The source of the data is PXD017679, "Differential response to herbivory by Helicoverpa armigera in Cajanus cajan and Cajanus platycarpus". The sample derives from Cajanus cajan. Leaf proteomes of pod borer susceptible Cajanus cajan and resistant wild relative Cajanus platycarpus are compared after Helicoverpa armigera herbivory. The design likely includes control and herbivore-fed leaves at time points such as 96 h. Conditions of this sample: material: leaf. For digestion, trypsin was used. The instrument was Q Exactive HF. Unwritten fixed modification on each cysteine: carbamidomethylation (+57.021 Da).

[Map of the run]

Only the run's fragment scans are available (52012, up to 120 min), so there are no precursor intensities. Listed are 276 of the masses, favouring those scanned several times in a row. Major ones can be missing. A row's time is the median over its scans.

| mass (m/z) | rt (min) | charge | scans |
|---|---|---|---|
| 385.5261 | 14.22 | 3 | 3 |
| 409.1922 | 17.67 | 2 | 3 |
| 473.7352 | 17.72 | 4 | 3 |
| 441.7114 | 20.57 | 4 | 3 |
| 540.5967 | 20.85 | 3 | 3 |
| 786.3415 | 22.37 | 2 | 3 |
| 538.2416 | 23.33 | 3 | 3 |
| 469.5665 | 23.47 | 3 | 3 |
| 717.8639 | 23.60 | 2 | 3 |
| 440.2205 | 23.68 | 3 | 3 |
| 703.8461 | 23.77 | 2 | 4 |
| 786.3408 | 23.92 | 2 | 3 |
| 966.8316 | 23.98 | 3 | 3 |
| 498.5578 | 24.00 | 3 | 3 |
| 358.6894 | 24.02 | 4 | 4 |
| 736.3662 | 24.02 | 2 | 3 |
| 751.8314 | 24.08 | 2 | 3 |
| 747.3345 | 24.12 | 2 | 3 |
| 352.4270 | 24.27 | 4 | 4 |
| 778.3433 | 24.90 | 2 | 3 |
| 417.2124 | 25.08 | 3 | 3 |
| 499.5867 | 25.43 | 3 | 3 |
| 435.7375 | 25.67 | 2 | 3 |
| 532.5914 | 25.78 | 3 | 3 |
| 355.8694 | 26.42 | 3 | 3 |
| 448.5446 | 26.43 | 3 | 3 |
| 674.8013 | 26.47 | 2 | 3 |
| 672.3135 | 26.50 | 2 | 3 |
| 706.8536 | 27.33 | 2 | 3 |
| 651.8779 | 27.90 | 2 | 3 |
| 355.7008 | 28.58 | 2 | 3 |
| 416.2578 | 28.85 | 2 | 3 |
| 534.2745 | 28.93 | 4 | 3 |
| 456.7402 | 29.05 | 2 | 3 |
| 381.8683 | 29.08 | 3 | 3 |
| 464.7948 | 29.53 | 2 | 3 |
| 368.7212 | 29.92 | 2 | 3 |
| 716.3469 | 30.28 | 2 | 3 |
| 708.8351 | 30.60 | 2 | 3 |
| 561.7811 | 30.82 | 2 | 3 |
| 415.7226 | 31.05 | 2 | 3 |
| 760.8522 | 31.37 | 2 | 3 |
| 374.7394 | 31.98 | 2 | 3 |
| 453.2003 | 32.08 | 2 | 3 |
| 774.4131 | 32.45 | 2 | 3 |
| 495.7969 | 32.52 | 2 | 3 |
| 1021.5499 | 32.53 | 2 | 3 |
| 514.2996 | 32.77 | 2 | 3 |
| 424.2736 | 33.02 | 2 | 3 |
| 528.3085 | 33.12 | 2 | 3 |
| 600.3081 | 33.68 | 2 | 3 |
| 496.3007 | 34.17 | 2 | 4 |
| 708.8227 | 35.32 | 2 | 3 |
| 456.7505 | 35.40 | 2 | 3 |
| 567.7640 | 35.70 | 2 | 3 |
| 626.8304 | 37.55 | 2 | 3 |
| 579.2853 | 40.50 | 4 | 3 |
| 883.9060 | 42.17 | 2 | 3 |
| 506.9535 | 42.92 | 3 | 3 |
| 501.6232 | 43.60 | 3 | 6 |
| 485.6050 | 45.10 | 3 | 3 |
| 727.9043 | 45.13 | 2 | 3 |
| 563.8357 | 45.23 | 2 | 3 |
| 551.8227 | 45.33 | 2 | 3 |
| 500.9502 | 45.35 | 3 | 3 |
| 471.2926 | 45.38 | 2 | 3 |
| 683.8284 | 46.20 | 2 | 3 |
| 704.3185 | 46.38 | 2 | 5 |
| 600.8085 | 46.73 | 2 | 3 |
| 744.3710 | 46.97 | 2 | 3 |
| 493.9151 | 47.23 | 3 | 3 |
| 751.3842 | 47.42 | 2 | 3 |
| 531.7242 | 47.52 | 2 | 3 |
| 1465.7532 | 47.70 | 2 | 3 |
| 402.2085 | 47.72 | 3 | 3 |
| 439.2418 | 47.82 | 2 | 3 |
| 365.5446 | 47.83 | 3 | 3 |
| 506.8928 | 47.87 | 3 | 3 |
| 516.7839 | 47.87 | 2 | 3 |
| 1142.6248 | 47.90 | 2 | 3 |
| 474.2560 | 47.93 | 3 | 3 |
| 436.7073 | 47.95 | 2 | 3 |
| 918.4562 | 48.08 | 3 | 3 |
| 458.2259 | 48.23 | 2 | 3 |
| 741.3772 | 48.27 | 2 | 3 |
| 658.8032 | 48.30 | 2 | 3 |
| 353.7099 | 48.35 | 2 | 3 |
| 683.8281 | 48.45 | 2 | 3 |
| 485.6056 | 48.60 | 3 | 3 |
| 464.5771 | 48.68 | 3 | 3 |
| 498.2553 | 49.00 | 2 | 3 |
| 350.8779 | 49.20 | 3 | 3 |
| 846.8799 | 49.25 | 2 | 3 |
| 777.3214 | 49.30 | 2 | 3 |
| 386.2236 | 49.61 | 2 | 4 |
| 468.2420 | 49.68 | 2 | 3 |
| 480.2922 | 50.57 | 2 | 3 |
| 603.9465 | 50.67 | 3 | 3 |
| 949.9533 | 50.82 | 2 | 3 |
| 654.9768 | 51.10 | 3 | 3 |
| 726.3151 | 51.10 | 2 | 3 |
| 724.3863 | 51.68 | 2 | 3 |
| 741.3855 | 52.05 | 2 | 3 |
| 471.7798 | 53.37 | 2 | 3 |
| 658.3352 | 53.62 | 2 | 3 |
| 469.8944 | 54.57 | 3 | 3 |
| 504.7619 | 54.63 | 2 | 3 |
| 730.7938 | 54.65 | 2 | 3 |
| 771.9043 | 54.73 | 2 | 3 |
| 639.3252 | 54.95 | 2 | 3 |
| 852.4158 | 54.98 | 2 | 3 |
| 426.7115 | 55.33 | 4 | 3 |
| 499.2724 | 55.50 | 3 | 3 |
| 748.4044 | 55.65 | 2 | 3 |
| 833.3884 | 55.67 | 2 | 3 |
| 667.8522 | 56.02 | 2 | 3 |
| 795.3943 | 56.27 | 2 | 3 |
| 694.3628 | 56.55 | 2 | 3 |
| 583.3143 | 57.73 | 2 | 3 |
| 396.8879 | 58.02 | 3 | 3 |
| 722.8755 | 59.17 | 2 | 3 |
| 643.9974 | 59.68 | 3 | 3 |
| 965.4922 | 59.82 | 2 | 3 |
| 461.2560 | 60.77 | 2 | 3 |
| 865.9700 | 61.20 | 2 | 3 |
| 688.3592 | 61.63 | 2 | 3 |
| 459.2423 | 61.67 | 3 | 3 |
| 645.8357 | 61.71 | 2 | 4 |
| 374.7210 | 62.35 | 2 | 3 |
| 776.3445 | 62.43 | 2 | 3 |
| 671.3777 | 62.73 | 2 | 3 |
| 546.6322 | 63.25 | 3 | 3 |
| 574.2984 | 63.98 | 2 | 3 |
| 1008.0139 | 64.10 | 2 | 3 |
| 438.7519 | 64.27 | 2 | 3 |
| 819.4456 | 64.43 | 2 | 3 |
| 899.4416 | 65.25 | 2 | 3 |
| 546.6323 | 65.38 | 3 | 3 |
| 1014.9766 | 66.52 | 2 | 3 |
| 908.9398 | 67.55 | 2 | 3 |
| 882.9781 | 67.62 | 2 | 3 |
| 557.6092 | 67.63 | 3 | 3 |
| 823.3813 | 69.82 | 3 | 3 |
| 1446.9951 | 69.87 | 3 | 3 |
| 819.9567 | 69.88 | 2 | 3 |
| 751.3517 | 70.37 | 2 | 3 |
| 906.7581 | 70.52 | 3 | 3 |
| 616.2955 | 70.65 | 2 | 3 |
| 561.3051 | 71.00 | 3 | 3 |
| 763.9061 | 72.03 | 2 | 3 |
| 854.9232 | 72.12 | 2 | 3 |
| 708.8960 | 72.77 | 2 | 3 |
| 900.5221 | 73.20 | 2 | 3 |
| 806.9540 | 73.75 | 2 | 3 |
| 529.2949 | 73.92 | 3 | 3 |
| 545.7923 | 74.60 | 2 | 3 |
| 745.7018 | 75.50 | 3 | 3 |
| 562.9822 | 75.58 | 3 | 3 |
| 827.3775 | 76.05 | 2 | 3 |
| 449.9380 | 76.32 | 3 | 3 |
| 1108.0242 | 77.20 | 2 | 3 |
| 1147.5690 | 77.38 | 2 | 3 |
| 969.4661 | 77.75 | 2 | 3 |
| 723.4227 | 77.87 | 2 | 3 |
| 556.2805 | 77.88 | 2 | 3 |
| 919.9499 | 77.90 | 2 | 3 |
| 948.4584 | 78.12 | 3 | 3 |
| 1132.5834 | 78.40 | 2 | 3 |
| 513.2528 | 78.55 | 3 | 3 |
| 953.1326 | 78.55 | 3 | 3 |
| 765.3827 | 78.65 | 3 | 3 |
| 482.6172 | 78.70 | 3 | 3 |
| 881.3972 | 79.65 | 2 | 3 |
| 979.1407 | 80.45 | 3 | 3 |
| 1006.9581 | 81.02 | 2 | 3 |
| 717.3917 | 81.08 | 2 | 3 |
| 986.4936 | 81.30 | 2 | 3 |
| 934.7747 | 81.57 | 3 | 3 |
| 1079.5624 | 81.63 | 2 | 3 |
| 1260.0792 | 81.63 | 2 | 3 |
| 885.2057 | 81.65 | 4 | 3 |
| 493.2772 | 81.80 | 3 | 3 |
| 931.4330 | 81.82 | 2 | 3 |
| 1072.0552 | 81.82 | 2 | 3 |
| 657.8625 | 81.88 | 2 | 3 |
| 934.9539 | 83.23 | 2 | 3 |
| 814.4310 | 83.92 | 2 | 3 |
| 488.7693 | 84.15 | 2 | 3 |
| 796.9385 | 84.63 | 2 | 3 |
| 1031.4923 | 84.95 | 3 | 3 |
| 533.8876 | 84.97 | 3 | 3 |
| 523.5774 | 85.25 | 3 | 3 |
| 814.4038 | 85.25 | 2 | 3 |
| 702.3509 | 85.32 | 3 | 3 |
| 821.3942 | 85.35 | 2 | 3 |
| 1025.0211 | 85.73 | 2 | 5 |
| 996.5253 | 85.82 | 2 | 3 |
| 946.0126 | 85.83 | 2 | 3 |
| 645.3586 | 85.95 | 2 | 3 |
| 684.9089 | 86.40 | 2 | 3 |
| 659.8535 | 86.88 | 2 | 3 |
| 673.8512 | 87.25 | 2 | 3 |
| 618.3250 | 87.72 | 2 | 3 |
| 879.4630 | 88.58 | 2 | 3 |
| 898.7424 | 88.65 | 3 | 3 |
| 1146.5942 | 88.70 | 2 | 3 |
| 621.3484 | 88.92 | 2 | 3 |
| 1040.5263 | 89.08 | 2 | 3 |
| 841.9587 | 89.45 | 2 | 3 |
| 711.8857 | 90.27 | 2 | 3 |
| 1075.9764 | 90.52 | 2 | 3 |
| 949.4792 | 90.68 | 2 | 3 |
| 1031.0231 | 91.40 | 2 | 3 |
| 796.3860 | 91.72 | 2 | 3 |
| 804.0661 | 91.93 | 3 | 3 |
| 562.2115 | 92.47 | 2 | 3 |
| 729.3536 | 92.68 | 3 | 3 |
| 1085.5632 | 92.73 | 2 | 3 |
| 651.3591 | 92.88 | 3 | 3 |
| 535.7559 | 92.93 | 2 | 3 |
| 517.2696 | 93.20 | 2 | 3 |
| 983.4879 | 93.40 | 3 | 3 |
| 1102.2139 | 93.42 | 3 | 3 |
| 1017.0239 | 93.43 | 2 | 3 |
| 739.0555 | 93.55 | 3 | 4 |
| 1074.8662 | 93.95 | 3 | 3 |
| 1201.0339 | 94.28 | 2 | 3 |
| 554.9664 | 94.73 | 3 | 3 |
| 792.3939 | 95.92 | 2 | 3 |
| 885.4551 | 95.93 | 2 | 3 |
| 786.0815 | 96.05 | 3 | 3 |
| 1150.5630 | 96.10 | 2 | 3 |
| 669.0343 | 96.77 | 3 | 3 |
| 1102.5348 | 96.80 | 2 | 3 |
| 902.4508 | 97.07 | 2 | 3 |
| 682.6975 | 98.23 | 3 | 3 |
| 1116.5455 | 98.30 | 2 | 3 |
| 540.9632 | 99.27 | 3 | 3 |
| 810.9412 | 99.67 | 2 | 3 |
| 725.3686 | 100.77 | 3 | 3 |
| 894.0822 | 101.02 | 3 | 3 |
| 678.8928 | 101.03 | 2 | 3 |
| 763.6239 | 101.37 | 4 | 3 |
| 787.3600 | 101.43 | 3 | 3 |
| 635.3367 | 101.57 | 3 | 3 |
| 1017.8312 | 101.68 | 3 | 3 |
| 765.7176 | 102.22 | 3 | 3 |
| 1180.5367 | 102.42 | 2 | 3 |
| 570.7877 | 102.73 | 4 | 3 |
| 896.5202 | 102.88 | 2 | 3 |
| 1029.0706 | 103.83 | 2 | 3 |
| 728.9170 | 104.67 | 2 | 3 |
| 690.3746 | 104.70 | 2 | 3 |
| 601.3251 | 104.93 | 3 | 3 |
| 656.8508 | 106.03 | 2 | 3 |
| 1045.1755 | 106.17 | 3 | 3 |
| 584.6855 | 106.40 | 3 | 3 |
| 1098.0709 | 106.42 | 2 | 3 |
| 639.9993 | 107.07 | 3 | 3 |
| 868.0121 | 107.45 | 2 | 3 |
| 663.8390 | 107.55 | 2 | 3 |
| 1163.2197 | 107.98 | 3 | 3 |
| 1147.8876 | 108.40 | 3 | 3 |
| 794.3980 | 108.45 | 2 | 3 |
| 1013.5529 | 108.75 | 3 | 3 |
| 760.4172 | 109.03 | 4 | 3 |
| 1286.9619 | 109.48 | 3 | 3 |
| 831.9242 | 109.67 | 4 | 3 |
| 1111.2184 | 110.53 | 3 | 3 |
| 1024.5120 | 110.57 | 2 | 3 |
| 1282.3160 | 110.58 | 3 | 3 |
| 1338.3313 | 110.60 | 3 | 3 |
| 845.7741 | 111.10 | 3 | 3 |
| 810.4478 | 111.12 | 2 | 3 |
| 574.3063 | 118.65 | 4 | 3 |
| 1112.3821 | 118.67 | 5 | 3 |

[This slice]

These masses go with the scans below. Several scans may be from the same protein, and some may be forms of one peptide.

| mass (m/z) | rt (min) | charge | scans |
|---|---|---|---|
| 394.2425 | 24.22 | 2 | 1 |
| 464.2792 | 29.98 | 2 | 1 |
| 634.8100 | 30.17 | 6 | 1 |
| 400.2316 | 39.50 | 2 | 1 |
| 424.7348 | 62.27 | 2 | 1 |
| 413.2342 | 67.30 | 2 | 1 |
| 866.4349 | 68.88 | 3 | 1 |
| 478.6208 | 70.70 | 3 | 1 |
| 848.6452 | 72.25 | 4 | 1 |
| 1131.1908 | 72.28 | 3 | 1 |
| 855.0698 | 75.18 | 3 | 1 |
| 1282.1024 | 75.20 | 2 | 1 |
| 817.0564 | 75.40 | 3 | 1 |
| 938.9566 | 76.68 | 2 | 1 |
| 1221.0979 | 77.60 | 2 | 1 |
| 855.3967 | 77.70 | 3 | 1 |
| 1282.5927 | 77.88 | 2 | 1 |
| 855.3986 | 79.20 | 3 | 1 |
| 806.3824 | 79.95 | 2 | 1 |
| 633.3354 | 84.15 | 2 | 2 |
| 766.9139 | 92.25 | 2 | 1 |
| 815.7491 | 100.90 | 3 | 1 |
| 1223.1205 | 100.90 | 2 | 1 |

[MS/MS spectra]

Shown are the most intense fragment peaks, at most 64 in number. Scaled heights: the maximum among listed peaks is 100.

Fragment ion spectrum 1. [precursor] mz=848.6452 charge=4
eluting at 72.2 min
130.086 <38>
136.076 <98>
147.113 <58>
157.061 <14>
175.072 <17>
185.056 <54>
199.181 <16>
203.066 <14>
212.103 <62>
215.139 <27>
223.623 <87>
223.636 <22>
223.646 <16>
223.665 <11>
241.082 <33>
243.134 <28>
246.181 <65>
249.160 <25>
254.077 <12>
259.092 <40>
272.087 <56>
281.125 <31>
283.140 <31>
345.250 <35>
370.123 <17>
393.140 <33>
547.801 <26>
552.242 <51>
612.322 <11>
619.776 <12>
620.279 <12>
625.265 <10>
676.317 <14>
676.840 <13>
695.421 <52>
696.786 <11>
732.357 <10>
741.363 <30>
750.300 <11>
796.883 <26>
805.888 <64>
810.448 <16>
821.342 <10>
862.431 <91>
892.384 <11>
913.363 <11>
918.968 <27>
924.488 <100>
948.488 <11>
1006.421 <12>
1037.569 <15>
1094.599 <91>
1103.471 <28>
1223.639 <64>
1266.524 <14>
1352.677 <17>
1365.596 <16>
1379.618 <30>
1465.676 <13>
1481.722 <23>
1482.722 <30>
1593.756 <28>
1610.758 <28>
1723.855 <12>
Labelled peaks: 147.113 is y1, 246.181 is y2, 345.250 is y3, 695.421 is y6, 810.448 is y7, 924.488 is y8, 1037.569 is y9, 1094.599 is y10, 547.801 is y10^2, 1223.639 is y11, 612.322 is y11^2, 1352.677 is y12, 676.840 is y12^2, 1481.722 is y13, 741.363 is y13^2, 1610.758 is y14, 805.888 is y14^2, 1723.855 is y15, 862.431 is y15^2, 918.968 is y16^2, 203.066 is b2, 696.786 is b14^2, 130.086 is y1-NH3, 732.357 is y13-H2O^2, 796.883 is y14-H2O^2, 185.056 is b2-H2O, 272.087 is b3-H2O, 175.072 is a2, 212.103 is int(PN), 215.139 is int(IE-CO), 241.082 is int(EE-H2O), 243.134 is int(IE), 259.092 is int(EE), 283.140 is int(PNA), 393.140 is int(YND), 136.076 is immonium Y, 1482.722 is y13 13C
Assignment: DSSPNAAGKN[+0.9840]GYNDYLIEEEEGINDHNVVVK (fair, 70%) or DSSPNAAGKNGYN[+0.9840]DYLIEEEEGINDHNVVVK (speculative, 10%) or DSSPN[+0.9840]AAGKNGYNDYLIEEEEGINDHNVVVK (speculative, 10%)
Source protein: H(+)-exporting diphosphatase (KK1_003589, A0A151SRF3)

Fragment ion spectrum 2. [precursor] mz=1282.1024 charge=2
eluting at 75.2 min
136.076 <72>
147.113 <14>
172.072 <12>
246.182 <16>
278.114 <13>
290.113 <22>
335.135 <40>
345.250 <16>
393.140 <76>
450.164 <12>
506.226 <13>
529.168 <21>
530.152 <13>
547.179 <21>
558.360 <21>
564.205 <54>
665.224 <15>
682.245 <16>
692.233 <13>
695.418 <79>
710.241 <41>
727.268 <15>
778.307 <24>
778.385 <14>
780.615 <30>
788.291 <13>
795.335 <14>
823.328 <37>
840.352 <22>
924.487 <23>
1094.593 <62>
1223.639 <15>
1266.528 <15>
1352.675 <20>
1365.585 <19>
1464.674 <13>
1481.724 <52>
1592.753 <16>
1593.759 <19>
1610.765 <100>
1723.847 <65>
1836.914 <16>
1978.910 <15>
Labelled peaks: 147.113 is y1, 246.182 is y2, 345.250 is y3, 558.360 is y5, 695.418 is y6, 924.487 is y8, 1094.593 is y10, 1223.639 is y11, 1352.675 is y12, 1481.724 is y13, 1610.765 is y14, 1723.847 is y15, 172.072 is b2, 335.135 is b3, 564.205 is b5, 727.268 is b6, 840.352 is b7, 1592.753 is y14-H2O, 547.179 is b5-NH3, 710.241 is b6-NH3, 823.328 is b7-NH3, 278.114 is int(YN), 393.140 is int(YND), 450.164 is int(GYND), 506.226 is int(NDYL), 136.076 is immonium Y, 1593.759 is y14-H2O 13C
Assignment: NGYNDYLIEEEEGINDHNVVVK (firm, 98%)
Source protein: H(+)-exporting diphosphatase (KK1_003589, A0A151SRF3)

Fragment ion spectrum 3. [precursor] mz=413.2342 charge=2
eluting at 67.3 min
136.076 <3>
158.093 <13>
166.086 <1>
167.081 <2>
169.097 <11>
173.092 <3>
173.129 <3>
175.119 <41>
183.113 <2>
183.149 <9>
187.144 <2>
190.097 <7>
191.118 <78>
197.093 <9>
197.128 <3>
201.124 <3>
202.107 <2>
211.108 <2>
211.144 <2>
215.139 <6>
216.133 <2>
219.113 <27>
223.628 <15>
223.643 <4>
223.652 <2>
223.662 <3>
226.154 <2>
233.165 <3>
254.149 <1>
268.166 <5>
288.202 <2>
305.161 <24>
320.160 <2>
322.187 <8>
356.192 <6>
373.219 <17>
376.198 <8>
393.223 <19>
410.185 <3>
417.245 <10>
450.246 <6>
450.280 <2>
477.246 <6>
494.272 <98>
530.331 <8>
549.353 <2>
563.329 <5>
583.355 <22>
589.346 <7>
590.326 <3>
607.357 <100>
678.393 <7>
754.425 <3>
Labelled peaks: 175.119 is y1, 322.187 is y2, 393.223 is y3, 494.272 is y4, 607.357 is y5, 754.425 is y6, 219.113 is b2, 158.093 is y1-NH3, 305.161 is y2-NH3, 376.198 is y3-NH3, 477.246 is y4-NH3, 589.346 is y5-H2O, 590.326 is y5-NH3, 191.118 is a2, 173.092 is int(TA), 187.144 is int(IT-CO), 197.128 is int(IT-H2O), 215.139 is int(IT), 320.160 is int(TAF)
Assignment: AFITAFR (firm, 99%)
Source protein: H(+)-exporting diphosphatase (KK1_003589, A0A151SRF3)

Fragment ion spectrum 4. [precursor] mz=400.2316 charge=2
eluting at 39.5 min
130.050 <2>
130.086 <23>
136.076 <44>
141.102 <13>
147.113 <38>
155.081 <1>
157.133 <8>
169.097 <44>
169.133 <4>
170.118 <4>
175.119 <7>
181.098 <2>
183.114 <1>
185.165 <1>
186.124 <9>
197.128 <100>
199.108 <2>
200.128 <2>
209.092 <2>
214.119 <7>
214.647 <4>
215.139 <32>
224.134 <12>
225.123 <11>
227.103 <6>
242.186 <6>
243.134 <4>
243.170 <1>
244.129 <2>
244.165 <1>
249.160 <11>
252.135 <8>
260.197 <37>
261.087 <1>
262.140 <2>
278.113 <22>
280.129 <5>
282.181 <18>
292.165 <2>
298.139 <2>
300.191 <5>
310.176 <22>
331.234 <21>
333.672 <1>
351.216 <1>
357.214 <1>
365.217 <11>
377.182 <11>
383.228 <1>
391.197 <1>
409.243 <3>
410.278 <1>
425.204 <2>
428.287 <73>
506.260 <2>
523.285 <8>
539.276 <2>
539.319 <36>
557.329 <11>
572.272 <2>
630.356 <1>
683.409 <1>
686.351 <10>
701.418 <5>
Labelled peaks: 147.113 is y1, 260.197 is y2, 331.234 is y3, 428.287 is y4, 214.647 is y4^2, 557.329 is y5, 243.134 is b2, 130.086 is y1-NH3, 242.186 is y2-H2O, 243.170 is y2-NH3, 410.278 is y4-H2O, 539.319 is y5-H2O, 225.123 is b2-H2O, 215.139 is a2, 280.129 is int(EPA-H2O), 282.181 is int(PAL), 298.139 is int(EPA)
Assignment: EIEPALK (firm, 98%)
Source protein: H(+)-exporting diphosphatase (KK1_003589, A0A151SRF3)

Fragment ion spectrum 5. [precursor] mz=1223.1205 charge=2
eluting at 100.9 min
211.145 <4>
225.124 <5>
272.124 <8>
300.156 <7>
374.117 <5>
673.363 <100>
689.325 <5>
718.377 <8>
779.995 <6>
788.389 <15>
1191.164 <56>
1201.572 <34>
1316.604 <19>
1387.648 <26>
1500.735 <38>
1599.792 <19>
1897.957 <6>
Labelled peaks: 673.363 is y6, 788.389 is y7, 1201.572 is y11, 1316.604 is y12, 1387.648 is y13, 1500.735 is y14, 1599.792 is y15, 1897.957 is y18, 272.124 is b3, 718.377 is b7, 300.156 is int(LAD)
Assignment: AAELYGLQVLADGIQDDPSNVTR (good, 90%)
Source protein: Arogenate dehydratase (KK1_022282, A0A151TNK6)

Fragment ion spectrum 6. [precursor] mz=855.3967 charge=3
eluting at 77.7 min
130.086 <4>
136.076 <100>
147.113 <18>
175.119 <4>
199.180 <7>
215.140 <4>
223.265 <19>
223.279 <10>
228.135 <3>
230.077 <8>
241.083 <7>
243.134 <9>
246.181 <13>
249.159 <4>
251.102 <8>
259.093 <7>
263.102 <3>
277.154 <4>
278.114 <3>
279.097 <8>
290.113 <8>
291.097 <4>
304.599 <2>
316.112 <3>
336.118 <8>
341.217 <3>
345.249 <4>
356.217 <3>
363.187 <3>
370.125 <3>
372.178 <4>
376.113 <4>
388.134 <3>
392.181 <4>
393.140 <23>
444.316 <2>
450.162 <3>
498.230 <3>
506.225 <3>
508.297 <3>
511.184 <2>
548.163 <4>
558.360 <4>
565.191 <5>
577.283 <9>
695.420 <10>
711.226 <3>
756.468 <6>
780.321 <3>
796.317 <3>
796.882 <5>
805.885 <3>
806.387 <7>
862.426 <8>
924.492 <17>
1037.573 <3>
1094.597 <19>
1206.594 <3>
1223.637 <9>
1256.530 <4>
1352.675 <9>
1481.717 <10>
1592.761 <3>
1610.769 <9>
Relative to scan 2, the neutral mass is about 0.98 Da heavier. The peaks in common include that scan's y5, y6, y8, y10, y11, y12, y13 and y14. Moved by the same mass: scan 2's b3 to 336.118, b5 to 565.191.
Labelled peaks: 147.113 is y1, 246.181 is y2, 345.249 is y3, 444.316 is y4, 558.360 is y5, 695.420 is y6, 924.492 is y8, 1037.573 is y9, 1094.597 is y10, 1223.637 is y11, 1352.675 is y12, 1481.717 is y13, 1610.769 is y14, 805.885 is y14^2, 862.426 is y15^2, 336.118 is b3, 450.162 is b4, 565.191 is b5, 130.086 is y1-NH3, 1592.761 is y14-H2O, 796.882 is y14-H2O^2, 548.163 is b5-NH3, 711.226 is b6-NH3, 215.140 is int(IE-CO), 228.135 is int(IN), 230.077 is int(ND), 241.083 is int(EE-H2O), 243.134 is int(IE), 249.159 is int(YL-CO), 251.102 is int(DY-CO), 259.093 is int(EE), 277.154 is int(YL), 278.114 is int(YN), 279.097 is int(DY), 316.112 is int(EEG), 356.217 is int(LIE), 370.125 is int(EEE-H2O), 372.178 is int(IEE), 388.134 is int(EEE), 392.181 is int(DYL), 393.140 is int(YND), 506.225 is int(NDYL), 136.076 is immonium Y
Assignment: N[+0.9840]GYNDYLIEEEEGINDHNVVVK (good, 85%) or anything else (speculative, 15%)
Source protein: H(+)-exporting diphosphatase (KK1_003589, A0A151SRF3)

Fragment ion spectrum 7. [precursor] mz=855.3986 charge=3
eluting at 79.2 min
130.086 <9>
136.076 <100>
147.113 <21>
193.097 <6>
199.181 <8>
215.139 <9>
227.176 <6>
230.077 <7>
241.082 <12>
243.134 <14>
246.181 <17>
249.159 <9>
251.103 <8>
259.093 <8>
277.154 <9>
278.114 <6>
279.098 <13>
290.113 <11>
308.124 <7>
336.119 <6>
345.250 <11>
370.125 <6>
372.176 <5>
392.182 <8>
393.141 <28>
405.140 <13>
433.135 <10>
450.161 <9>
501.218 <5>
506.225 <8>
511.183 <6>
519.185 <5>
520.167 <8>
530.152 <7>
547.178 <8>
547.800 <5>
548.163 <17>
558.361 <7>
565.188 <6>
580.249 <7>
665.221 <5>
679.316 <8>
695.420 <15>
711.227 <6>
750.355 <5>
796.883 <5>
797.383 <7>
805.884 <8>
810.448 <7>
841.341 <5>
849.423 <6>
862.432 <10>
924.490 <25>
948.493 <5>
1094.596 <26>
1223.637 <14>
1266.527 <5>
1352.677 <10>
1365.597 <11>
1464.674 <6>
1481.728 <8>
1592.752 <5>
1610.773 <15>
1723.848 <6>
Same precursor as scan 6. Shared peaks include that scan's y8, y10, y11, y12, y13, y14, y14^2 and y15^2.
Labelled peaks: 147.113 is y1, 246.181 is y2, 345.250 is y3, 558.361 is y5, 695.420 is y6, 810.448 is y7, 924.490 is y8, 1094.596 is y10, 547.800 is y10^2, 1223.637 is y11, 1352.677 is y12, 1481.728 is y13, 1610.773 is y14, 805.884 is y14^2, 1723.848 is y15, 862.432 is y15^2, 336.119 is b3, 450.161 is b4, 565.188 is b5, 841.341 is b7, 130.086 is y1-NH3, 1592.752 is y14-H2O, 796.883 is y14-H2O^2, 433.135 is b4-NH3, 547.178 is b5-H2O, 548.163 is b5-NH3, 711.227 is b6-NH3, 308.124 is a3, 199.181 is int(LI-CO), 215.139 is int(IE-CO), 227.176 is int(LI), 230.077 is int(ND), 241.082 is int(EE-H2O), 243.134 is int(IE), 249.159 is int(YL-CO), 251.103 is int(DY-CO), 259.093 is int(EE), 277.154 is int(YL), 278.114 is int(YN), 279.098 is int(DY), 372.176 is int(IEE), 392.182 is int(DYL), 393.141 is int(YND), 501.218 is int(IEEE), 506.225 is int(NDYL), 136.076 is immonium Y, 797.383 is y14-H2O^2 13C
Assignment: N[+0.9840]GYNDYLIEEEEGINDHNVVVK (good, 85%) or anything else (speculative, 15%)
Source protein: H(+)-exporting diphosphatase (KK1_003589, A0A151SRF3)

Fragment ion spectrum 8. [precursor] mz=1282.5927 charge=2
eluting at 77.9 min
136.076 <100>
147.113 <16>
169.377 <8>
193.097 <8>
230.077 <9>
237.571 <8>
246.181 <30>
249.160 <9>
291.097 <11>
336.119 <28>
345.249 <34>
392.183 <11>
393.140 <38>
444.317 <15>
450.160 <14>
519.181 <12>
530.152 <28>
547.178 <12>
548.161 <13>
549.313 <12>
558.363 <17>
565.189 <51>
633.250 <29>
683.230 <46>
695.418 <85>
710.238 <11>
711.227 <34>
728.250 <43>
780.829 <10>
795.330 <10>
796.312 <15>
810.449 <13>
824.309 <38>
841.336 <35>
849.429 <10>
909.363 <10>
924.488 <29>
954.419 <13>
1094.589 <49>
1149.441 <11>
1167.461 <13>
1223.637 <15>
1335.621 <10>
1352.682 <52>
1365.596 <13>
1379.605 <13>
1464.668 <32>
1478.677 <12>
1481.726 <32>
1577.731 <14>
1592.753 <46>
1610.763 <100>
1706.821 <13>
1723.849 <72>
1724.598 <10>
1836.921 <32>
Same neutral mass as scan 6, at another charge and at about the same time. Recurring here: scan 6's y5, y6, y8, y10, y11, y12, y13 and y14.
Labelled peaks: 147.113 is y1, 246.181 is y2, 345.249 is y3, 444.317 is y4, 558.363 is y5, 695.418 is y6, 810.449 is y7, 924.488 is y8, 1094.589 is y10, 1223.637 is y11, 1352.682 is y12, 1481.726 is y13, 1610.763 is y14, 1723.849 is y15, 1836.921 is y16, 336.119 is b3, 450.160 is b4, 565.189 is b5, 728.250 is b6, 841.336 is b7, 954.419 is b8, 1592.753 is y14-H2O, 1706.821 is y15-NH3, 547.178 is b5-H2O, 548.161 is b5-NH3, 710.238 is b6-H2O, 711.227 is b6-NH3, 824.309 is b7-NH3, 230.077 is int(ND), 392.183 is int(DYL), 393.140 is int(YND), 136.076 is immonium Y
Assignment: N[+0.9840]GYNDYLIEEEEGINDHNVVVK (firm, 98%)
Source protein: H(+)-exporting diphosphatase (KK1_003589, A0A151SRF3)

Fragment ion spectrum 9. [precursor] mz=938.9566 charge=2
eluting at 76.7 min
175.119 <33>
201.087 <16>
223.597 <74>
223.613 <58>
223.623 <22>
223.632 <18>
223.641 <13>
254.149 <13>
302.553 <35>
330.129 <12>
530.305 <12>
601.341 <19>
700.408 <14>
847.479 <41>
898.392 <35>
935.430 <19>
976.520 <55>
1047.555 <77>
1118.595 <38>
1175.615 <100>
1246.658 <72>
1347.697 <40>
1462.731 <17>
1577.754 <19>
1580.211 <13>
Labelled peaks: 175.119 is y1, 530.305 is y5, 601.341 is y6, 700.408 is y7, 847.479 is y8, 976.520 is y9, 1047.555 is y10, 1118.595 is y11, 1175.615 is y12, 1246.658 is y13, 1347.697 is y14, 1462.731 is y15, 1577.754 is y16, 201.087 is b2, 330.129 is int(VDD)
Assignment: EAVDDTAGAAEFVAANGLR (firm, 99%)
Source protein: Arogenate dehydratase (KK1_022282, A0A151TNK6)

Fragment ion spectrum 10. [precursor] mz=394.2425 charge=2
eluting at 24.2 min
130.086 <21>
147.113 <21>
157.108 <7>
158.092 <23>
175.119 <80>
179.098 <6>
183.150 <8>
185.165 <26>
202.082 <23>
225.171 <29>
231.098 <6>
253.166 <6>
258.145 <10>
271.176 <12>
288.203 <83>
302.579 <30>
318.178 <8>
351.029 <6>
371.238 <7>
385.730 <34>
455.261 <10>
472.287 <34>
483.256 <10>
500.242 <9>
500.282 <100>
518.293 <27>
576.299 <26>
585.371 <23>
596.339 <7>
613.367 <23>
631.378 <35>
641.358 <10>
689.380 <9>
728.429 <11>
Labelled peaks: no assignments
Assignment: unknown

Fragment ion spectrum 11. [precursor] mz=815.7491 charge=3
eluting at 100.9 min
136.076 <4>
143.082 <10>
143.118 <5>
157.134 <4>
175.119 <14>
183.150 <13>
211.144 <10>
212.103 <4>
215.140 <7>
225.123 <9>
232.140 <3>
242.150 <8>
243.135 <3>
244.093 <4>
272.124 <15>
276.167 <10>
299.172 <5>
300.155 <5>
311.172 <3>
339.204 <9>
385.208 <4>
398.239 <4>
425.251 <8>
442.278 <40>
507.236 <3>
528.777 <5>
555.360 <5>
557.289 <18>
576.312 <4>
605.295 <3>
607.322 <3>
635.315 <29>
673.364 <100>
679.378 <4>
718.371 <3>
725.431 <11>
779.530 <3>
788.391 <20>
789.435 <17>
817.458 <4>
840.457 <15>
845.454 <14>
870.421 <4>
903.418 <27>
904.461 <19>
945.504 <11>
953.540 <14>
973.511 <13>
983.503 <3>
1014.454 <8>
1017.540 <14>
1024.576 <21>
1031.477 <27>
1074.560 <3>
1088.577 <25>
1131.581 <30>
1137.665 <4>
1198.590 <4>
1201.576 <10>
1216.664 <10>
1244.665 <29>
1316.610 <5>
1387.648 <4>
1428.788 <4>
The same neutral mass as scan 5, at another charge and at about the same time. The peaks in common include that scan's b3, b7, y6, y7, y11, y12 and y13.
Labelled peaks: 175.119 is y1, 276.167 is y2, 576.312 is y5, 673.364 is y6, 788.391 is y7, 903.418 is y8, 1031.477 is y9, 1201.576 is y11, 1316.610 is y12, 1387.648 is y13, 143.082 is b2, 272.124 is b3, 385.208 is b4, 605.295 is b6, 718.371 is b7, 945.504 is b9, 1244.665 is b12, 1014.454 is y9-NH3, 507.236 is y9-H2O^2, 1216.664 is a12, 215.140 is int(EL-CO), 225.123 is int(EL-H2O), 242.150 is int(LQ), 243.135 is int(EL), 244.093 is int(QD), 299.172 is int(GLQ), 300.155 is int(LAD), 398.239 is int(GLQV), 136.076 is immonium Y
Assignment: AAELYGLQVLADGIQDDPSNVTR (firm, 99%)
Source protein: Arogenate dehydratase (KK1_022282, A0A151TNK6)
Looks chimeric with: RSVYEPLQTGLIAIDSM[+15.9949]IPIGR [z=3] - 232.140 is y2, 442.278 is y4, 555.360 is y5, 635.315 is b5, 789.435 is y7, 845.454 is b7, 904.461 is y8, 973.511 is b8, 1017.540 is y9, 1074.560 is b9, 1088.577 is y10, 1131.581 is b10, 1428.788 is b13

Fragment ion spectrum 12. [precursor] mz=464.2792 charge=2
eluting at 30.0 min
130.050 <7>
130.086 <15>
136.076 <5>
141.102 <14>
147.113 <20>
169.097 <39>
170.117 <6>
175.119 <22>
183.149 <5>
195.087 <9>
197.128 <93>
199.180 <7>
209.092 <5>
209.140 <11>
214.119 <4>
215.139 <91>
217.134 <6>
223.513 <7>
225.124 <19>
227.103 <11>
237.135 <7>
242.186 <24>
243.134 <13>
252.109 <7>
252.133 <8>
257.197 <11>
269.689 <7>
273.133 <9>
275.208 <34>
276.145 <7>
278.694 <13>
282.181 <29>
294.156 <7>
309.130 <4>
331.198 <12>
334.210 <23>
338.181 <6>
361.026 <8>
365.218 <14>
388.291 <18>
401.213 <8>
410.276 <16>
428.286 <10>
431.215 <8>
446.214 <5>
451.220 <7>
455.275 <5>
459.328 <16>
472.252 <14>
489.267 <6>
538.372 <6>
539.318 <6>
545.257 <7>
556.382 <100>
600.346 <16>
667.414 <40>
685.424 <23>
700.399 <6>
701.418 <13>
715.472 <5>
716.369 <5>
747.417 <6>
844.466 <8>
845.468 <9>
Against scan 4, this peptide measures about 128.10 Da heavier. Shared peaks include that scan's b2 and y1. Shifted by that mass, divided by the ion's charge: scan 4's y2 to 388.291 (y3 here), y3 to 459.328 (y4 here), y4 to 556.382 (y5 here), y4^2 to 278.694 (y5^2 here), y5 to 685.424 (y6 here).
Labelled peaks: 147.113 is y1, 275.208 is y2, 388.291 is y3, 459.328 is y4, 556.382 is y5, 278.694 is y5^2, 685.424 is y6, 243.134 is b2, 130.086 is y1-NH3, 257.197 is y2-H2O, 667.414 is y6-H2O, 334.210 is y6-H2O^2, 225.124 is b2-H2O, 451.220 is b4-H2O, 215.139 is a2, 455.275 is precursor-H2O^2, 141.102 is int(PA-CO), 169.097 is int(PA), 209.092 is int(EP-H2O), 227.103 is int(EP), 242.186 is int(LK), 282.181 is int(PAL), 410.276 is int(PALK)
Assignment: EIEPALKK (firm, 99%)
Source protein: H(+)-exporting diphosphatase (KK1_003589, A0A151SRF3)
Looks chimeric with: HGVHNPFKAPER [z=3] - 175.119 is y1, 195.087 is b2, 294.156 is b3, 401.213 is y3, 431.215 is b4, 472.252 is y4, 545.257 is b5, 600.346 is y5, 747.417 is y6, 844.466 is y7

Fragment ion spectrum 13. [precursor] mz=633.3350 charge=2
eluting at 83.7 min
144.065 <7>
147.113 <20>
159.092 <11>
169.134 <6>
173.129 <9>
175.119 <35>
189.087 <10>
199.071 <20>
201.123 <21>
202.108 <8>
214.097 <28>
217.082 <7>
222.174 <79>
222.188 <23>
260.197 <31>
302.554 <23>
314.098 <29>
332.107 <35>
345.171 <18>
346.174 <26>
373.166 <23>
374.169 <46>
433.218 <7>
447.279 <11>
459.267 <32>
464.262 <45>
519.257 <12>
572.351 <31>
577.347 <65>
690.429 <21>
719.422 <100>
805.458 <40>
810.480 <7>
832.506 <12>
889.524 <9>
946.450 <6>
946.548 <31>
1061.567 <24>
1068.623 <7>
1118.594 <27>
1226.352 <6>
Labelled peaks: 175.119 is y1, 459.267 is y4, 572.351 is y5, 719.422 is y6, 832.506 is y7, 889.524 is y8, 946.548 is y9, 1061.567 is y10, 1118.594 is y11
Assignment: FGDGGIFIGNLR (firm, 99%)
Source protein: Zinc metallopeptidase EGY3, chloroplastic (KK1_013722, A0A151TK13)

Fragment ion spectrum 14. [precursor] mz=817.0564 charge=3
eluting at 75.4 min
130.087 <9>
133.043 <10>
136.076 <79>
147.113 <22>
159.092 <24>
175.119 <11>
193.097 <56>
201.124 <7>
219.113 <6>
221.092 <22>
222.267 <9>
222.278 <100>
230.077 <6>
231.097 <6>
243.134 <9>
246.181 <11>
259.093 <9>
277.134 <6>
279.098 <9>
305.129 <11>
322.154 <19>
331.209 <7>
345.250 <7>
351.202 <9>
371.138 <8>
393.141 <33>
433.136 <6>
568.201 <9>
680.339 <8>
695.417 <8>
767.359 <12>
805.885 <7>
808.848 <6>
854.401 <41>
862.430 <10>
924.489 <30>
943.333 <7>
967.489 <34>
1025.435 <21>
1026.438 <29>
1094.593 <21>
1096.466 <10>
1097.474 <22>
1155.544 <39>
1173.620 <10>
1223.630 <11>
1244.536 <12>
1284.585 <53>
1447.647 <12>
Against scan 2, this peptide measures about 114.04 Da lighter. The peaks in common include scan 2's y1, y2, y3, y6, y8, y10 and y11. Shifted by that mass: scan 2's b3 to 221.092 (b2 here).
Labelled peaks: 147.113 is y1, 246.181 is y2, 345.250 is y3, 695.417 is y6, 924.489 is y8, 1094.593 is y10, 1223.630 is y11, 805.885 is y14^2, 862.430 is y15^2, 221.092 is b2, 1097.474 is b9, 130.087 is y1-NH3, 433.136 is b4-NH3, 193.097 is a2, 393.141 is int(YND), 136.076 is immonium Y
Assignment: GYNDYLIEEEEGINDHNVVVK (firm, 99%)
Source protein: H(+)-exporting diphosphatase (KK1_003589, A0A151SRF3)

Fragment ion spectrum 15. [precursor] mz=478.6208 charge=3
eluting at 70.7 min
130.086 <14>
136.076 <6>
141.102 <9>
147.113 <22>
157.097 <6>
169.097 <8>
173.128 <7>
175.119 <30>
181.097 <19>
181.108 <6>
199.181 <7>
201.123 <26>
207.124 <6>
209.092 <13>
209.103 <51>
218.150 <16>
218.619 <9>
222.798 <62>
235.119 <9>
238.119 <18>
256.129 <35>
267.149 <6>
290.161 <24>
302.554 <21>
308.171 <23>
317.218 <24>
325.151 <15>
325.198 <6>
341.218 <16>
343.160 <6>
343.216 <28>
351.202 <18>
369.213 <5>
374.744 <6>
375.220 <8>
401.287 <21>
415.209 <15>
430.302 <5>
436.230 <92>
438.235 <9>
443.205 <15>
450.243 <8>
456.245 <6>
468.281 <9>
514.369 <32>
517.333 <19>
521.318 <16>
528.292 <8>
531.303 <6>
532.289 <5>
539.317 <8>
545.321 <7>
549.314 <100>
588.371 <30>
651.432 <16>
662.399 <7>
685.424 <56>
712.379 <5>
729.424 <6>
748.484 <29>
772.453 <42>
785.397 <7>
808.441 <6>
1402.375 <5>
Labelled peaks: 147.113 is y1, 218.150 is y2, 317.218 is y3, 430.302 is y4, 517.333 is y5, 588.371 is y6, 685.424 is y7, 343.216 is y7^2, 772.453 is y8, 209.103 is b2, 308.171 is b3, 436.230 is b4, 218.619 is b4^2, 549.314 is b5, 662.399 is b6, 375.220 is b7^2, 130.086 is y1-NH3, 201.123 is y2-NH3, 290.161 is b3-H2O, 531.303 is b5-H2O, 532.289 is b5-NH3, 181.108 is a2, 521.318 is a5, 141.102 is int(PA-CO), 169.097 is int(PA), 238.119 is int(SPA-H2O), 256.129 is int(SPA), 341.218 is int(VQL), 343.160 is int(SPAS), 369.213 is int(LSPA), 468.281 is int(PASIV), 539.317 is int(PASIVA)
Assignment: HAVQLLSPASIVAK (firm, 99%)
Source protein: RuvB-like helicase (KK1_000356, A0A151SHI8)

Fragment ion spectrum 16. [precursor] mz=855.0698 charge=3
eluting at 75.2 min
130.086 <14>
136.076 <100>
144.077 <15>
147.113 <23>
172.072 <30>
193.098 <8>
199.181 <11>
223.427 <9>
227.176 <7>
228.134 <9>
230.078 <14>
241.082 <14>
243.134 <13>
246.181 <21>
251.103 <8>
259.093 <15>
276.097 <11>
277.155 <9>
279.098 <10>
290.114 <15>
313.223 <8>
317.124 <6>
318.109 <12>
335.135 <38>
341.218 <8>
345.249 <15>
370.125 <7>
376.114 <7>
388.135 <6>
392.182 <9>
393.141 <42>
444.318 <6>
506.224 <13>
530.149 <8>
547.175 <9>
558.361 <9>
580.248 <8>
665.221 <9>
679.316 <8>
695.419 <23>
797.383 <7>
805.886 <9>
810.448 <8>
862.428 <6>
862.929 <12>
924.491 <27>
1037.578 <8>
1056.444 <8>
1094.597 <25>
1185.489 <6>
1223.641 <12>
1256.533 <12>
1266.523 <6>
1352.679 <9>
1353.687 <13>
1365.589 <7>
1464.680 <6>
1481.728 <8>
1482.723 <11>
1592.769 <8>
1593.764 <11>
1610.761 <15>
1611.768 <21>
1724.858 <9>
Same neutral mass as scan 2, at another charge and at about the same time. Shared peaks include that scan's y5, y6, y8, y10, y11, y12, y13 and y14.
Labelled peaks: 147.113 is y1, 246.181 is y2, 345.249 is y3, 444.318 is y4, 558.361 is y5, 695.419 is y6, 810.448 is y7, 924.491 is y8, 1037.578 is y9, 1094.597 is y10, 1223.641 is y11, 1352.679 is y12, 1481.728 is y13, 1610.761 is y14, 805.886 is y14^2, 862.428 is y15^2, 172.072 is b2, 335.135 is b3, 130.086 is y1-NH3, 1592.769 is y14-H2O, 317.124 is b3-H2O, 318.109 is b3-NH3, 547.175 is b5-NH3, 144.077 is a2, 199.181 is int(LI-CO), 227.176 is int(LI), 230.078 is int(ND), 241.082 is int(EE-H2O), 243.134 is int(IE), 251.103 is int(DY-CO), 259.093 is int(EE), 277.155 is int(YL), 279.098 is int(DY), 370.125 is int(EEE-H2O), 388.135 is int(EEE), 392.182 is int(DYL), 393.141 is int(YND), 506.224 is int(NDYL), 136.076 is immonium Y, 862.929 is y15^2 13C, 1353.687 is y12 13C, 1482.723 is y13 13C, 1593.764 is y14-H2O 13C, 1611.768 is y14 13C
Assignment: NGYNDYLIEEEEGINDHNVVVK (firm, 99%)
Source protein: H(+)-exporting diphosphatase (KK1_003589, A0A151SRF3)
Looks chimeric with: LGGLLAEASSEEDFSGK [z=2] - 228.134 is b3, 341.218 is b4, 1056.444 is y10, 1185.489 is y11, 1256.533 is y12

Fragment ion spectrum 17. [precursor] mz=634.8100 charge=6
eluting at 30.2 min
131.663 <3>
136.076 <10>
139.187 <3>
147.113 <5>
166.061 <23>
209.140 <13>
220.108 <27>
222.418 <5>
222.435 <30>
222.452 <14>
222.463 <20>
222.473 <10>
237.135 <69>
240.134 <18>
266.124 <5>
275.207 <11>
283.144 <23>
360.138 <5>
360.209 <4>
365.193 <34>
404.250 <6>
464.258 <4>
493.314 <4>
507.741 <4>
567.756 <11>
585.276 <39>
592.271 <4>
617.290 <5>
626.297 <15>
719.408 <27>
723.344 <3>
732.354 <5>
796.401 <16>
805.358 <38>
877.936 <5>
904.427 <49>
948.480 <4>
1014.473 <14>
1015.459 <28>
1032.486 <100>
Labelled peaks: no assignments
Assignment: no reliable match

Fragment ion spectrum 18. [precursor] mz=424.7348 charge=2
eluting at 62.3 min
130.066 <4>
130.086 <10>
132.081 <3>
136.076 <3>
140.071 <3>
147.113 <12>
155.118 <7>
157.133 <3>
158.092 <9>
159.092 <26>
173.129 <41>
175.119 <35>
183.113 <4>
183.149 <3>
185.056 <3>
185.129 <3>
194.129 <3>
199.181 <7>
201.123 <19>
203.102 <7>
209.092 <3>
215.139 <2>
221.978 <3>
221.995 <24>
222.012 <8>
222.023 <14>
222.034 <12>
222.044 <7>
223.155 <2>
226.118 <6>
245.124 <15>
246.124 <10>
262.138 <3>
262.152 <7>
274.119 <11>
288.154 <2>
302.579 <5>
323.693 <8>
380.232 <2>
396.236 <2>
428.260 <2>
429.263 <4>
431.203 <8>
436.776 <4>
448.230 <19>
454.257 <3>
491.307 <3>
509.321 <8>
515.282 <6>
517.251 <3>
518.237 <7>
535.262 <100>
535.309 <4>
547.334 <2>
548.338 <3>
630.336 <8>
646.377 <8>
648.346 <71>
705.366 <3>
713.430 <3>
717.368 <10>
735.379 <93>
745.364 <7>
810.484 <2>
Labelled peaks: 175.119 is y1, 262.152 is y2, 448.230 is y3, 535.262 is y4, 648.346 is y5, 735.379 is y6, 201.123 is b2, 158.092 is y1-NH3, 245.124 is y2-NH3, 431.203 is y3-NH3, 517.251 is y4-H2O, 518.237 is y4-NH3, 630.336 is y5-H2O, 717.368 is y6-H2O, 183.113 is b2-H2O, 173.129 is a2, 246.124 is int(SW-CO), 274.119 is int(SW), 288.154 is int(SIS), 159.092 is immonium W
Assignment: LSISWSR (firm, 99%)
Source protein: Nuclear pore complex protein Nup85 (KK1_044738, A0A151QVD4)

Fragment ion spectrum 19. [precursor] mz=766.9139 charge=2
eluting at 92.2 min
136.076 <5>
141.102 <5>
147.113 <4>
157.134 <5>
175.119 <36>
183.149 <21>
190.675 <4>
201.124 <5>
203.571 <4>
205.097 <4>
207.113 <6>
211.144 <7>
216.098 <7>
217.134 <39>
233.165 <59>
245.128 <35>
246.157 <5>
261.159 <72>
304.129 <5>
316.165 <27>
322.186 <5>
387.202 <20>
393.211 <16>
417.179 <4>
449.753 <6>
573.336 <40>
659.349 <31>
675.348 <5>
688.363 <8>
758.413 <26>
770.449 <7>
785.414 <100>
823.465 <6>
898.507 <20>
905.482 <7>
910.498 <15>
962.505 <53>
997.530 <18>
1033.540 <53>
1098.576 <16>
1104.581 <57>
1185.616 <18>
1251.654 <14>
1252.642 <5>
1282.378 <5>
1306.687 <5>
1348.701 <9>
Labelled peaks: 175.119 is y1, 246.157 is y2, 659.349 is y6, 758.413 is y7, 905.482 is y8, 962.505 is y9, 1033.540 is y10, 1104.581 is y11, 1251.654 is y12, 1348.701 is y13, 157.134 is a2, 316.165 is int(PFA), 387.202 is int(PFAA)
Assignment: ALPFAAGFVGQVEAR (firm, 99%)
Source protein: RuvB-like helicase (KK1_000356, A0A151SHI8)

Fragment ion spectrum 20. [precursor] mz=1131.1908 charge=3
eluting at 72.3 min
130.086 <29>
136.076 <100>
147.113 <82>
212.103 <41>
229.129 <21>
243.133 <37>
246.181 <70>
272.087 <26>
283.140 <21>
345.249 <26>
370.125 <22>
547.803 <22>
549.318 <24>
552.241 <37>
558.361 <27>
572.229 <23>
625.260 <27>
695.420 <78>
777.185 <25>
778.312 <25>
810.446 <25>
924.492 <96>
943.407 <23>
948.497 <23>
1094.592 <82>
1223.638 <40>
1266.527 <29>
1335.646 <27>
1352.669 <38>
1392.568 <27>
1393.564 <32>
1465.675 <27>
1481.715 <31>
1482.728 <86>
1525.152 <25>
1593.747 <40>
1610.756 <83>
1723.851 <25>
Against scan 7, this peptide measures about 827.38 Da heavier. The peaks in common include scan 7's y8, y10, y10^2, y11, y12, y13, y14 and y15. Shifted by that mass: scan 7's b5 to 1392.568 (b14 here).
Labelled peaks: 147.113 is y1, 246.181 is y2, 345.249 is y3, 558.361 is y5, 695.420 is y6, 810.446 is y7, 924.492 is y8, 1094.592 is y10, 547.803 is y10^2, 1223.638 is y11, 1352.669 is y12, 1481.715 is y13, 1610.756 is y14, 1723.851 is y15, 572.229 is b6, 943.407 is b10, 1392.568 is b14, 778.312 is b15^2, 130.086 is y1-NH3, 1335.646 is y12-NH3, 1593.747 is y14-NH3, 272.087 is b3-H2O, 625.260 is b7-H2O, 212.103 is int(PN), 243.133 is int(IE), 283.140 is int(PNA), 136.076 is immonium Y, 1393.564 is b14 13C
Assignment: DSSPNAAGKN[+0.9840]GYNDYLIEEEEGINDHNVVVK (good, 90%)
Source protein: H(+)-exporting diphosphatase (KK1_003589, A0A151SRF3)

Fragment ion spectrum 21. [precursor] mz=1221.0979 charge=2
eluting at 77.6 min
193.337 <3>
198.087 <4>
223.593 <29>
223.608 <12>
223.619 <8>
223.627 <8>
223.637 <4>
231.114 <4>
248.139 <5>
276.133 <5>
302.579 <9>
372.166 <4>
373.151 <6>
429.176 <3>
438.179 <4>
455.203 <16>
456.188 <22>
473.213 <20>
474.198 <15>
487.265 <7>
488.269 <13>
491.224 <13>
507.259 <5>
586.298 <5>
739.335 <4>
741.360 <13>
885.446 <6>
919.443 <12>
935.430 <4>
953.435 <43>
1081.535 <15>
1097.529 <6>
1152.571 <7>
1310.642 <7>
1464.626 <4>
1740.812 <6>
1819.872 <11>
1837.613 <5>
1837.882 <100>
Labelled peaks: 507.259 is y4, 741.360 is y6, 953.435 is y8, 1081.535 is y9, 1152.571 is y10, 1310.642 is y12, 1740.812 is y16, 1837.882 is y17, 919.443 is y17^2, 276.133 is b2, 491.224 is b4, 935.430 is y8-H2O, 1819.872 is y17-H2O, 372.166 is b3-H2O, 373.151 is b3-NH3, 473.213 is b4-H2O, 474.198 is b4-NH3, 586.298 is b5-H2O, 248.139 is a2
Assignment: QFNTIPGLMEGTAKPDYATCVK (good, 90%)
Source protein: H(+)-exporting diphosphatase (KK1_003589, A0A151SRF3)

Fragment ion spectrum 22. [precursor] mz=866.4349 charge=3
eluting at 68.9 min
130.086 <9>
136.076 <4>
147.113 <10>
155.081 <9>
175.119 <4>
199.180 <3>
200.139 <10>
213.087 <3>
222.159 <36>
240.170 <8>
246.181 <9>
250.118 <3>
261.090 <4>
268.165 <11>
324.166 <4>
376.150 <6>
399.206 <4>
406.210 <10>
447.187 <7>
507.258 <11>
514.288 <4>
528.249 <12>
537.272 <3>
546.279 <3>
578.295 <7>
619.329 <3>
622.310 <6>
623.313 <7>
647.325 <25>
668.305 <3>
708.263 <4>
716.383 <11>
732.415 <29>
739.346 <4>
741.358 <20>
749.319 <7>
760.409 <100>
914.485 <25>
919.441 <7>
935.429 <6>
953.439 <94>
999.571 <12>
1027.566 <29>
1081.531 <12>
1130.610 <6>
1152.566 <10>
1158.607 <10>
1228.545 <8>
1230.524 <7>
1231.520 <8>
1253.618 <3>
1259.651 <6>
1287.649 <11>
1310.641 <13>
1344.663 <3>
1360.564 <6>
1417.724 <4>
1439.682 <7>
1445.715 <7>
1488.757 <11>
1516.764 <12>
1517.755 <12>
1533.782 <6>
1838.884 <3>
Against scan 21, this peptide measures about 156.10 Da heavier. The peaks in common include scan 21's y4, y6, y8, y9, y10, y12 and y17^2. Moved by the same mass: scan 21's b4 to 647.325 (b5 here).
Labelled peaks: 147.113 is y1, 246.181 is y2, 406.210 is y3, 507.258 is y4, 578.295 is y5, 741.358 is y6, 953.439 is y8, 1081.531 is y9, 1152.566 is y10, 1253.618 is y11, 1310.641 is y12, 1439.682 is y13, 919.441 is y17^2, 546.279 is b4, 647.325 is b5, 324.166 is b5^2, 760.409 is b6, 914.485 is b8, 1027.566 is b9, 514.288 is b9^2, 1158.607 is b10, 1287.649 is b11, 1344.663 is b12, 1445.715 is b13, 1516.764 is b14, 130.086 is y1-NH3, 935.429 is y8-H2O, 619.329 is a5, 732.415 is a6, 999.571 is a9, 1130.610 is a10, 1259.651 is a11, 1417.724 is a13, 1488.757 is a14, 155.081 is int(PG), 200.139 is int(AK), 213.087 is int(PD), 261.090 is int(ME), 268.165 is int(IPG), 376.150 is int(PDY), 399.206 is int(PGLM), 447.187 is int(PDYA), 528.249 is int(PGLME), 708.263 is int(PDYATC), 136.076 is immonium Y, 1517.755 is b14 13C
Assignment: RQFNTIPGLMEGTAKPDYATCVK (firm, 99%)
Source protein: H(+)-exporting diphosphatase (KK1_003589, A0A151SRF3)

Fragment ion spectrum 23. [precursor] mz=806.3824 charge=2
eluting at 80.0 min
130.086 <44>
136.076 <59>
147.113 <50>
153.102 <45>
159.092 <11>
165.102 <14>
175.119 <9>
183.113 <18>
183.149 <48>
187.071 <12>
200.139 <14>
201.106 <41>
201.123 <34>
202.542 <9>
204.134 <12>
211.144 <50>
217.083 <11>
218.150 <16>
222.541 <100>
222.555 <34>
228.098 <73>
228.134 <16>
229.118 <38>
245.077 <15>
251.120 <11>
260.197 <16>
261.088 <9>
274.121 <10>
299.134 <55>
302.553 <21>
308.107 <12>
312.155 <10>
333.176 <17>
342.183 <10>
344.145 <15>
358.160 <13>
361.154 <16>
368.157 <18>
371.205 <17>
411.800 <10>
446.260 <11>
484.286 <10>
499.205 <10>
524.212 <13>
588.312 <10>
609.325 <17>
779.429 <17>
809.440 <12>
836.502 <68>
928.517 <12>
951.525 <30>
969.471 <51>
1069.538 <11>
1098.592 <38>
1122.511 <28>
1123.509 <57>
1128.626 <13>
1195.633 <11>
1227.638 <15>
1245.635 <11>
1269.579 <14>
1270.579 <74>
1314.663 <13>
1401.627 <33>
Labelled peaks: 147.113 is y1, 218.150 is y2, 333.176 is y3, 446.260 is y4, 609.325 is y5, 809.440 is y7, 969.471 is y8, 187.071 is b2, 130.086 is y1-NH3, 200.139 is y2-H2O, 201.123 is y2-NH3, 136.076 is immonium Y
Assignment: ADLDEVCSLYLDAK (firm, 98%)
Source protein: RuvB-like helicase (KK1_000356, A0A151SHI8)

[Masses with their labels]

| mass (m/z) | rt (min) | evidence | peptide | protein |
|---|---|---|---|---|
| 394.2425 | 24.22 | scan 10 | no label | - |
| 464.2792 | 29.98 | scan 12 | EIEPALKK | H(+)-exporting diphosphatase (A0A151SRF3) |
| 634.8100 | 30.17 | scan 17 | no label | - |
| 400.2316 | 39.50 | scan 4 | EIEPALK | H(+)-exporting diphosphatase (A0A151SRF3) |
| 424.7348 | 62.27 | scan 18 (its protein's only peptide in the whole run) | LSISWSR | Nuclear pore complex protein Nup85 (A0A151QVD4) (rests on one peptide) |
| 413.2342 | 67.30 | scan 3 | AFITAFR | H(+)-exporting diphosphatase (A0A151SRF3) |
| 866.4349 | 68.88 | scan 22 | RQFNTIPGLMEGTAKPDYATCVK | H(+)-exporting diphosphatase (A0A151SRF3) |
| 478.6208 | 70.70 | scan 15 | HAVQLLSPASIVAK | RuvB-like helicase (A0A151SHI8) |
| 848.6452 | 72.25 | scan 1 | DSSPNAAGKN[+0.9840]GYNDYLIEEEEGINDHNVVVK (uncertain) | H(+)-exporting diphosphatase (A0A151SRF3) |
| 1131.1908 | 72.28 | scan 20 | DSSPNAAGKN[+0.9840]GYNDYLIEEEEGINDHNVVVK | H(+)-exporting diphosphatase (A0A151SRF3) |
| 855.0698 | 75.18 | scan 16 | NGYNDYLIEEEEGINDHNVVVK | H(+)-exporting diphosphatase (A0A151SRF3) |
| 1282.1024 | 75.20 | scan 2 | NGYNDYLIEEEEGINDHNVVVK | H(+)-exporting diphosphatase (A0A151SRF3) |
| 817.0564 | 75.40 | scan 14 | GYNDYLIEEEEGINDHNVVVK | H(+)-exporting diphosphatase (A0A151SRF3) |
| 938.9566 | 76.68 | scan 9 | EAVDDTAGAAEFVAANGLR | Arogenate dehydratase (A0A151TNK6) |
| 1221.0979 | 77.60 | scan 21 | QFNTIPGLMEGTAKPDYATCVK | H(+)-exporting diphosphatase (A0A151SRF3) |
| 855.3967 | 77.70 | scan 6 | N[+0.9840]GYNDYLIEEEEGINDHNVVVK | H(+)-exporting diphosphatase (A0A151SRF3) |
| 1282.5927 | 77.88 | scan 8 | N[+0.9840]GYNDYLIEEEEGINDHNVVVK | H(+)-exporting diphosphatase (A0A151SRF3) |
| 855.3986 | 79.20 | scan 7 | N[+0.9840]GYNDYLIEEEEGINDHNVVVK | H(+)-exporting diphosphatase (A0A151SRF3) |
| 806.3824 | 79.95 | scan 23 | ADLDEVCSLYLDAK | RuvB-like helicase (A0A151SHI8) |
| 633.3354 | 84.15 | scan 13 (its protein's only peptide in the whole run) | FGDGGIFIGNLR | Zinc metallopeptidase EGY3, chloroplastic (A0A151TK13) (rests on one peptide) |
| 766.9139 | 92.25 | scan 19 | ALPFAAGFVGQVEAR | RuvB-like helicase (A0A151SHI8) |
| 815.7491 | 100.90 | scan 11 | AAELYGLQVLADGIQDDPSNVTR | Arogenate dehydratase (A0A151TNK6) |
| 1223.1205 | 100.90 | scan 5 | AAELYGLQVLADGIQDDPSNVTR | Arogenate dehydratase (A0A151TNK6) |

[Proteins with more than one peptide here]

- Scans 1, 2, 3, 4, 6, 7, 8, 12, 14, 16, 20, 21 and 22: 8 peptides of H(+)-exporting diphosphatase (KK1_003589, A0A151SRF3). These scans cover residues 43-73, 182-188, 356-363 and 610-632 of its 765 residues.
- Scans 5, 9 and 11: 2 peptides of Arogenate dehydratase (KK1_022282, A0A151TNK6). These scans cover residues 254-272 and 282-304 of its 432 residues.
- Scans 15, 19 and 23: 3 peptides of RuvB-like helicase (KK1_000356, A0A151SHI8). These scans cover residues 35-49, 384-397 and 407-420 of its 435 residues.